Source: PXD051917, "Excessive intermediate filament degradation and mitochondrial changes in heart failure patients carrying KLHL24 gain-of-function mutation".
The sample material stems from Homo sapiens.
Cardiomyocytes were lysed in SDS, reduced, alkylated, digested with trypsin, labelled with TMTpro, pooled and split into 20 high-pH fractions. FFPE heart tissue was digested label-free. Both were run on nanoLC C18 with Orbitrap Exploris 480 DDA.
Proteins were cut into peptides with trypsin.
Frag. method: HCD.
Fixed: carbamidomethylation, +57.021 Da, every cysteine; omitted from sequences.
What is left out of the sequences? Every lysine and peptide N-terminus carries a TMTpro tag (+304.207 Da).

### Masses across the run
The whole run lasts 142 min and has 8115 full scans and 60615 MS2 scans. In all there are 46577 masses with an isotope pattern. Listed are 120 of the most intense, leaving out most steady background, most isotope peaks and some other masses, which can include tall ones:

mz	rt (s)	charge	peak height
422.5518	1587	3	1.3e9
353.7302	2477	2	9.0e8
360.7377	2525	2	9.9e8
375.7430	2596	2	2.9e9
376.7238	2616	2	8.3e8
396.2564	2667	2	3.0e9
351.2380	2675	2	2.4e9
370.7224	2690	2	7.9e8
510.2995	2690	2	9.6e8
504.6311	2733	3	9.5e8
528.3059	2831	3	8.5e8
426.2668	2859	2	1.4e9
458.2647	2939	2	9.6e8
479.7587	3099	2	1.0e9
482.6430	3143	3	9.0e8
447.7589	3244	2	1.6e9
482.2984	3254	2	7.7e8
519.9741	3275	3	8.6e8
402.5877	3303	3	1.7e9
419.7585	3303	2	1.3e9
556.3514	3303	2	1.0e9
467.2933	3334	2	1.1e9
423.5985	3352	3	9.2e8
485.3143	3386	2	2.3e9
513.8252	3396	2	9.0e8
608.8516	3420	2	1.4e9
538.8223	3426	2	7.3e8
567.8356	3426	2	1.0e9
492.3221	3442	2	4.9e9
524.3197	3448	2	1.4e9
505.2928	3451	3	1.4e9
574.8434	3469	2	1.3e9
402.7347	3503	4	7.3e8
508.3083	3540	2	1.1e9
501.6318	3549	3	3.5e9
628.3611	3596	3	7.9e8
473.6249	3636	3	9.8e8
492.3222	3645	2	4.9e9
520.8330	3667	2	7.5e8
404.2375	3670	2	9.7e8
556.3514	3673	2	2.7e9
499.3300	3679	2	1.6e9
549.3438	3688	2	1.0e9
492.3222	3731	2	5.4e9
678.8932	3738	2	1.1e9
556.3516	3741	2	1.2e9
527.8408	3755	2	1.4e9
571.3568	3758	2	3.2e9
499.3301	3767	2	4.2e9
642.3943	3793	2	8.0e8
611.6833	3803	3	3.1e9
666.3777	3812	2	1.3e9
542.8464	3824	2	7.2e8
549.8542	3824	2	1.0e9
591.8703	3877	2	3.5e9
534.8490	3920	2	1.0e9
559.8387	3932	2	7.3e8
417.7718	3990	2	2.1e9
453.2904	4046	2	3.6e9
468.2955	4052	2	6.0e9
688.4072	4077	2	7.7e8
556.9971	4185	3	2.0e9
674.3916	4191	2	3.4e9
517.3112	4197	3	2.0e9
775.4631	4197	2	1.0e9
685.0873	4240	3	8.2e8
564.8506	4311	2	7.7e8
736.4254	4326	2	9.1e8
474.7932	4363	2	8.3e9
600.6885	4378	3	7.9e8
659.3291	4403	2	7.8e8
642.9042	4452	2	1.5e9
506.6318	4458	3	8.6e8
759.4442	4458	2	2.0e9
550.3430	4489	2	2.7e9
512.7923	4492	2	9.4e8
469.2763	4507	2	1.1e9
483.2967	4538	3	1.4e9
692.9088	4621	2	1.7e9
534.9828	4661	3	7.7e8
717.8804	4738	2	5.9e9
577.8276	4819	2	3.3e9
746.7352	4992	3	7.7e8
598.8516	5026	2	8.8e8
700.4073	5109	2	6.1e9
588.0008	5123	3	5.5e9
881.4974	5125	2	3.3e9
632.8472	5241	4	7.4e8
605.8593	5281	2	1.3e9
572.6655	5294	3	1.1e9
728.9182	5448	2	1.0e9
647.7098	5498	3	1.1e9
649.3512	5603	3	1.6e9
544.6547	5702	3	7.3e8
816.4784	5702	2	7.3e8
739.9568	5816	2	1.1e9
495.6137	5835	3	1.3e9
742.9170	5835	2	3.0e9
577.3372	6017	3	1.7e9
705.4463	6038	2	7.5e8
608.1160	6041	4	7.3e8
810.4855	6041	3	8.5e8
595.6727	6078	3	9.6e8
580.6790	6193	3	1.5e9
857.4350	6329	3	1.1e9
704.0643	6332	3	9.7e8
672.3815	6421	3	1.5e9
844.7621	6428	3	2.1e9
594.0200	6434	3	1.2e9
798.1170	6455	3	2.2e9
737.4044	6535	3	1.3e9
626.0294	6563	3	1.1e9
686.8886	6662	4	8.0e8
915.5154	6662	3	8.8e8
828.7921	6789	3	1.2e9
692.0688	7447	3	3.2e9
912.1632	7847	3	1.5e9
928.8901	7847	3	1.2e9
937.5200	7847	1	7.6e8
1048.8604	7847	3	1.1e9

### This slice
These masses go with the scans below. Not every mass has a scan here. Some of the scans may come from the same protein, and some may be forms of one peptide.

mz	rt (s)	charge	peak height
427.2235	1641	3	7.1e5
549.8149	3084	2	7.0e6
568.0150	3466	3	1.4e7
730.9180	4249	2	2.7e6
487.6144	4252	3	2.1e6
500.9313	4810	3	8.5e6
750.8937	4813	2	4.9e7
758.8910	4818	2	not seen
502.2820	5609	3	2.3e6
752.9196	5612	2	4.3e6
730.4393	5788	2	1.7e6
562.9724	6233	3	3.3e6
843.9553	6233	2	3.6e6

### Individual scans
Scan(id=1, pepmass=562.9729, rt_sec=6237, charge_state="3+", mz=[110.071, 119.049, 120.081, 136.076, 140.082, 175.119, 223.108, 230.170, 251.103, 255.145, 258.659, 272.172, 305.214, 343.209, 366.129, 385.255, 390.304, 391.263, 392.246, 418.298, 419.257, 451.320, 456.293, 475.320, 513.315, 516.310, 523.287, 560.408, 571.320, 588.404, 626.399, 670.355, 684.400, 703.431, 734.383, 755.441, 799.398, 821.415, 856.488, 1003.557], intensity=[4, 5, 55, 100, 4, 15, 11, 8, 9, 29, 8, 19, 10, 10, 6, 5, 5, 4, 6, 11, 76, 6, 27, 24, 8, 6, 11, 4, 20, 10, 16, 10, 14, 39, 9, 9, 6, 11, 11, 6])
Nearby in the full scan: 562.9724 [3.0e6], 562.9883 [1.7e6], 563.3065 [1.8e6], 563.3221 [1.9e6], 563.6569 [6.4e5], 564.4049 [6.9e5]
Marked peaks: 175.119 -> y1 +R, 272.172 -> y2 +P, 343.209 -> y3 +A, 456.293 -> y4 +L, 571.320 -> y5 +D, 734.383 -> y6 +Y, 821.415 -> y7 +S, 418.298 -> b1 +L, 475.320 -> b2 +G, 588.404 -> b3 +L, 703.431 -> b4 +D, 255.145 -> y2-NH3, 390.304 -> a1, 560.408 -> a3, 223.108 -> int YS-CO, 251.103 -> int YS, 366.129 -> int DYS, 136.076 -> imm(Y), 305.214 -> whole tag
ID: LGLDYSYDLAPR (99%)
Source protein: Phospholipase B-like 1 (PLBD1, Q6P4A8)
Probable co-eluting peptide: NPPAFTELQLPR, 3+, precursor 562.99. Ions: 385.255 -> y3, 513.315 -> y4, 516.310 -> b2, 626.399 -> y5, 684.400 -> b4, 755.441 -> y6, 856.488 -> y7, 1003.557 -> y8

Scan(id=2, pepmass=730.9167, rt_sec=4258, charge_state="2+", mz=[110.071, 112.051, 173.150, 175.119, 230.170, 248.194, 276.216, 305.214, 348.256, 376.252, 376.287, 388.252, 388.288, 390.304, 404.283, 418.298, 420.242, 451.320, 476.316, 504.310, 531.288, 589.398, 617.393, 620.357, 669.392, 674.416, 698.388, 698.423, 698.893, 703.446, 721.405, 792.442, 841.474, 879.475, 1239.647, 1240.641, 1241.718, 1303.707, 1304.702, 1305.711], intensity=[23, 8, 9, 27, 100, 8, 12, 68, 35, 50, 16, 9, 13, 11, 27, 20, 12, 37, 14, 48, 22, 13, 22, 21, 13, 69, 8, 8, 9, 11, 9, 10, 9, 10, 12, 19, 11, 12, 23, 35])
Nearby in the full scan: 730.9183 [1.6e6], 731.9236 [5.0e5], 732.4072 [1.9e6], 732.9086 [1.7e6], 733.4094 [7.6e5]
Marked peaks: 451.320 -> y1 +K, 669.392 -> y3 +SM, 841.474 -> y5 +TA, 404.283 -> b1 +V, 620.357 -> b3 +TD, 721.405 -> b4 +T, 792.442 -> b5 +A, 879.475 -> b6 +S, 376.287 -> a1, 305.214 -> whole tag
ID: VTDTASMK (99%)
Source protein: Phospholipase B-like 1 (PLBD1, Q6P4A8)

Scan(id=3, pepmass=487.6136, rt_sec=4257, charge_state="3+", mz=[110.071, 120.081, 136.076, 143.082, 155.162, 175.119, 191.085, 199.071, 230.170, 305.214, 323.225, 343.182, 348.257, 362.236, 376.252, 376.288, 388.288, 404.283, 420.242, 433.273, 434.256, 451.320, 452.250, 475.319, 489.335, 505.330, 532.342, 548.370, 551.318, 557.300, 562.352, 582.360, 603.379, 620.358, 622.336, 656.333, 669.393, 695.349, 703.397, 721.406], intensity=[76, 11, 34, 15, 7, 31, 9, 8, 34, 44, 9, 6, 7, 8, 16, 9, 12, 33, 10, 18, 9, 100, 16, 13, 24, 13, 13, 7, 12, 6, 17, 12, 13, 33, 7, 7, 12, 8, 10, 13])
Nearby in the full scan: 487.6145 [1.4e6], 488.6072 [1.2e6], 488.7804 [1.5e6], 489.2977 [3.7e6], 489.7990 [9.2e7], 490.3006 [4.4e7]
The same neutral mass as scan 2, at another charge and at about the same time. Recurring here: that scan's b1, b3, b4, y1 and y3.
Marked peaks: 451.320 -> y1 +K, 582.360 -> y2 +M, 669.393 -> y3 +S, 404.283 -> b1 +V, 505.330 -> b2 +T, 620.358 -> b3 +D, 721.406 -> b4 +T, 703.397 -> b4-H2O, 376.288 -> a1, 305.214 -> whole tag
ID: VTDTASMK (99%)
Source protein: Phospholipase B-like 1 (PLBD1, Q6P4A8)

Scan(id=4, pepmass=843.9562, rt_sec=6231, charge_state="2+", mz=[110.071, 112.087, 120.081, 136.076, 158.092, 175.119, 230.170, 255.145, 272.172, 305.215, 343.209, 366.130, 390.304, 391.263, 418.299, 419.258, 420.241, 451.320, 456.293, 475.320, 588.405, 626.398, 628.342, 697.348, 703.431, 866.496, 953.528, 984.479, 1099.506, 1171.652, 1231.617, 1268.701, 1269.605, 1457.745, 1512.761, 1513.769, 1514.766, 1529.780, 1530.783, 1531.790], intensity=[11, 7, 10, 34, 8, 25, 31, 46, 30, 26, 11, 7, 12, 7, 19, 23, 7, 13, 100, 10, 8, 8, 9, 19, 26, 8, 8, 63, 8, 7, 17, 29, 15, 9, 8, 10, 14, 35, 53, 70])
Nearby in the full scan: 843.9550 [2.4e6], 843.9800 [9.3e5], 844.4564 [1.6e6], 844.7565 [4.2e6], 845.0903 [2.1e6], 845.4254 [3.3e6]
Same neutral mass as scan 1, at another charge and at about the same time. Shared peaks include scan 1's b1, b2, b3, b4, y1, y2, y3 and y4.
Marked peaks: 175.119 -> y1 +R, 272.172 -> y2 +P, 343.209 -> y3 +A, 456.293 -> y4 +L, 984.479 -> y8, 1099.506 -> y9 +D, 1269.605 -> y11 +GL, 418.299 -> b1 +L, 475.320 -> b2 +G, 588.405 -> b3 +L, 703.431 -> b4 +D, 866.496 -> b5 +Y, 953.528 -> b6 +S, 1231.617 -> b8 +YD, 158.092 -> y1-NH3, 255.145 -> y2-NH3, 390.304 -> a1, 366.130 -> int DYS, 112.087 -> imm(R-NH3), 136.076 -> imm(Y), 305.215 -> whole tag
ID: LGLDYSYDLAPR (99%)
Source protein: Phospholipase B-like 1 (PLBD1, Q6P4A8)

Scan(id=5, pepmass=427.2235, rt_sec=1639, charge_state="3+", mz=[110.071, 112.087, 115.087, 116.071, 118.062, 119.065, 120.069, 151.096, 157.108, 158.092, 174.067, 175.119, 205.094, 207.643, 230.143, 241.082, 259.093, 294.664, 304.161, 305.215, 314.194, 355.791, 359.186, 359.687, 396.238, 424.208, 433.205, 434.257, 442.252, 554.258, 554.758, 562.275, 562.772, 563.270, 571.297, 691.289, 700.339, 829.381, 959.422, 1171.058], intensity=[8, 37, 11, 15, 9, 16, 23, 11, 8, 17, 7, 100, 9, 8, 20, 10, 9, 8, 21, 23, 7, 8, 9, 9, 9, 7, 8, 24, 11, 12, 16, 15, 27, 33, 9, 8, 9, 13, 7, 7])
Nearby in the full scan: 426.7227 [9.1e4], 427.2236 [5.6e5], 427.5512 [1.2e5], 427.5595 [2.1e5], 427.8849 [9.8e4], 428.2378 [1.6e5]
Marked peaks: -
ID: unassigned

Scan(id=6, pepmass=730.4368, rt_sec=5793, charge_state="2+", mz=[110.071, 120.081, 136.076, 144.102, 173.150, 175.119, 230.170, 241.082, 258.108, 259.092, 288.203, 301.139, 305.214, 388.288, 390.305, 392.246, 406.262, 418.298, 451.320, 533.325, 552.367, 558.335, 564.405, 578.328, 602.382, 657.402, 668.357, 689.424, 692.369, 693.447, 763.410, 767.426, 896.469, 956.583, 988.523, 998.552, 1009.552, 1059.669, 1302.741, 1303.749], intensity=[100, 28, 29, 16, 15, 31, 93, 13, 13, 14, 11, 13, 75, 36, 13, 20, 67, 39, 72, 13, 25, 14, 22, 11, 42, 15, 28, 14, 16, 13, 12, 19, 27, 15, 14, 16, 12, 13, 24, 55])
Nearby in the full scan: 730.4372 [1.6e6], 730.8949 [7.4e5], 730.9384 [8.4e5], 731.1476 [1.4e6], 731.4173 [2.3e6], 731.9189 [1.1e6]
Marked peaks: 451.320 -> y1 +K, 564.405 -> y2 +L, 693.447 -> y3 +E, 392.246 -> b1 +S, 668.357 -> b3 +FE, 767.426 -> b4 +V, 896.469 -> b5 +E, 1009.552 -> b6 +L, 120.081 -> imm(F), 305.214 -> whole tag
ID: SFEVELK (95%)
Source protein: Kelch-like protein 7 (KLHL7, Q8IXQ5)
Probable co-eluting peptide: ICNAVSPDKDVDGFHVINVGR, 4+, precursor 730.89. Ions: 175.119 -> y1, 558.335 -> y5, 578.328 -> b2, 657.402 -> y6, 692.369 -> b3, 763.410 -> b4, 998.552 -> y9

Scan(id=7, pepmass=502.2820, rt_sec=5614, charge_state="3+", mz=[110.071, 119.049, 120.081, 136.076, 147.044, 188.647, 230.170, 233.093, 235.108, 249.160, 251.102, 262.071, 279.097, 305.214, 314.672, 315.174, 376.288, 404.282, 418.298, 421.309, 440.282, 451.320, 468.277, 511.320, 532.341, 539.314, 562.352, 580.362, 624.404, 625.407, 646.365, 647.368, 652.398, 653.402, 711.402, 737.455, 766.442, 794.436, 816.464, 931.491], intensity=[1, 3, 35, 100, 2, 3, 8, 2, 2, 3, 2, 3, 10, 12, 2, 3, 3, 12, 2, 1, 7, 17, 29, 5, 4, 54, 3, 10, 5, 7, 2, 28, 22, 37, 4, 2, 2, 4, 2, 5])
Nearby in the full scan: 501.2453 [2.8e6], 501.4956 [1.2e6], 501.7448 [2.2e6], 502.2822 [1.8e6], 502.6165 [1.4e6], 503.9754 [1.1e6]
Marked peaks: 451.320 -> y1 +K, 580.362 -> y2 +E, 711.402 -> y3 +M, 404.282 -> b1 +V, 532.341 -> b2 +Q, 647.368 -> b3 +D, 794.436 -> b4 +F, 562.352 -> y2-H2O, 376.288 -> a1, 766.442 -> a4, 120.081 -> imm(F), 305.214 -> whole tag
ID: VQDFMEK (99%)
Source protein: Phospholipase B-like 1 (PLBD1, Q6P4A8)

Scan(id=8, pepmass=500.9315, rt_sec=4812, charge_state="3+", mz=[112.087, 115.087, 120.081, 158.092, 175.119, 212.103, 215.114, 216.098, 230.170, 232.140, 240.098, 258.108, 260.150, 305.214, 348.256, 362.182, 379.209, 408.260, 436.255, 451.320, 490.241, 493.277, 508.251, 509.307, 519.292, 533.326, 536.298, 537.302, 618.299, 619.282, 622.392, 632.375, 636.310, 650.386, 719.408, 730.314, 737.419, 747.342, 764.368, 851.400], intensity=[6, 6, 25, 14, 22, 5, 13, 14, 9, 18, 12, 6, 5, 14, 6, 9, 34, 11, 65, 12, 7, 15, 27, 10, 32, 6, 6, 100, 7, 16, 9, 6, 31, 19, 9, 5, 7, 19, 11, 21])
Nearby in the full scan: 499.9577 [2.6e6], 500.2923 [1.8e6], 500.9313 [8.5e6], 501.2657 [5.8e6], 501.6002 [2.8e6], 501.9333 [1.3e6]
Marked peaks: 175.119 -> y1 +R, 232.140 -> y2 +G, 379.209 -> y3 +F, 508.251 -> y4 +E, 636.310 -> y5 +Q, 764.368 -> y6 +Q, 851.400 -> y7 +S, 436.255 -> b1 +M, 537.302 -> b2 +T, 650.386 -> b3 +I, 737.419 -> b4 +S, 158.092 -> y1-NH3, 215.114 -> y2-NH3, 362.182 -> y3-NH3, 490.241 -> y4-H2O, 618.299 -> y5-H2O, 619.282 -> y5-NH3, 747.342 -> y6-NH3, 519.292 -> b2-H2O, 632.375 -> b3-H2O, 719.408 -> b4-H2O, 408.260 -> a1, 509.307 -> a2, 622.392 -> a3, 216.098 -> int SQ, 240.098 -> int QE-H2O, 258.108 -> int QE, 112.087 -> imm(R-NH3), 120.081 -> imm(F), 305.214 -> whole tag
ID: MTISQQEFGR (99%)
Source protein: 26S proteasome non-ATPase regulatory subunit 4 (PSMD4, P55036)

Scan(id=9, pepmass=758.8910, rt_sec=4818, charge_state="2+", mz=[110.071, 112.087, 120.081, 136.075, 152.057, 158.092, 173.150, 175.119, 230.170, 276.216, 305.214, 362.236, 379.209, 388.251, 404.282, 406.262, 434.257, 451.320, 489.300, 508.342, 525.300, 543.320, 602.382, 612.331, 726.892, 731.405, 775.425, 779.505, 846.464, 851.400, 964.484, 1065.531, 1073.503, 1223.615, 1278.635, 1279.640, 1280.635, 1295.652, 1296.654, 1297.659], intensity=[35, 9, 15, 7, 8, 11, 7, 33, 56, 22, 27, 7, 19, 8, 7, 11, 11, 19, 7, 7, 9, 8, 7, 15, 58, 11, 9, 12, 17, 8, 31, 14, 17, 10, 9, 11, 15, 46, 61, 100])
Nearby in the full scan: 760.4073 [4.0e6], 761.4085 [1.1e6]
Relative to scan 8, this peptide measures about 15.99 Da heavier. Recurring here: that scan's y1, y3 and y7.
Marked peaks: 175.119 -> y1 +R, 379.209 -> y3 +FG, 851.400 -> y7, 964.484 -> y8 +I, 1065.531 -> y9 +T, 158.092 -> y1-NH3, 489.300 -> b2-CH4SO, 602.382 -> b3-CH4SO, 525.300 -> a2, 726.892 -> parent-CH4SO^2, 112.087 -> imm(R-NH3), 120.081 -> imm(F), 305.214 -> whole tag
ID: M(ox)TISQQEFGR (99%)
Source protein: 26S proteasome non-ATPase regulatory subunit 4 (PSMD4, P55036)

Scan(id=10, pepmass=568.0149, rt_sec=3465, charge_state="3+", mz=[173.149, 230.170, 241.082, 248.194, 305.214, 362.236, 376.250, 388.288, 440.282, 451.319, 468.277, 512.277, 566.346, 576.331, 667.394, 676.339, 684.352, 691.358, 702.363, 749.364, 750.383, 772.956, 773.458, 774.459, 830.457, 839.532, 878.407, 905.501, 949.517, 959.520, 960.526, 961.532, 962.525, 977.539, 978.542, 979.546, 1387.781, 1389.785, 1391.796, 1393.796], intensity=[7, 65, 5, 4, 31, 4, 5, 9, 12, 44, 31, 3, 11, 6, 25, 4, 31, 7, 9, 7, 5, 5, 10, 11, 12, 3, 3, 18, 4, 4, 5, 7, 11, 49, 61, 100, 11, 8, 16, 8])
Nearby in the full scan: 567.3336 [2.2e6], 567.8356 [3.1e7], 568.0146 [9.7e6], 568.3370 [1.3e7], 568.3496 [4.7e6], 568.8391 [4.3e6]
Marked peaks: 451.319 -> y1 +K, 362.236 -> b1 +G, 576.331 -> b3 +VD, 691.358 -> b4 +D, 305.214 -> whole tag
ID: GVDDQKK (90%)
Source protein: Spliceosome-associated protein CWC15 homolog (CWC15, Q9P013)

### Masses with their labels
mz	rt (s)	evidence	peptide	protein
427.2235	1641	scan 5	unlabelled	-
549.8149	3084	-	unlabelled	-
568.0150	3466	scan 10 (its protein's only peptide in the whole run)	GVDDQKK	CWC15 (rests on one peptide)
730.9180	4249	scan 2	VTDTASMK	PLBD1
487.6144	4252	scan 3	VTDTASMK	PLBD1
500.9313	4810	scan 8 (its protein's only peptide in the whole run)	MTISQQEFGR	PSMD4 (rests on one peptide)
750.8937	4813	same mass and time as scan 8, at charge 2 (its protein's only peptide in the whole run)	MTISQQEFGR	PSMD4 (rests on one peptide)
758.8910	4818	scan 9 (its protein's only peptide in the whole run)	M(ox)TISQQEFGR	PSMD4 (rests on one peptide)
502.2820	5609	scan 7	VQDFMEK	PLBD1
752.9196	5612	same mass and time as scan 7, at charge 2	VQDFMEK	PLBD1
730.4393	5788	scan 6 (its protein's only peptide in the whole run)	SFEVELK	KLHL7 (rests on one peptide)
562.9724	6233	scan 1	LGLDYSYDLAPR	PLBD1
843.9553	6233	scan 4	LGLDYSYDLAPR	PLBD1

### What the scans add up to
- Scans 1, 2, 3, 4 and 7: 3 peptides of Phospholipase B-like 1 (PLBD1, Q6P4A8). These scans cover residues 135-141, 422-433 and 444-451 of its 553 residues.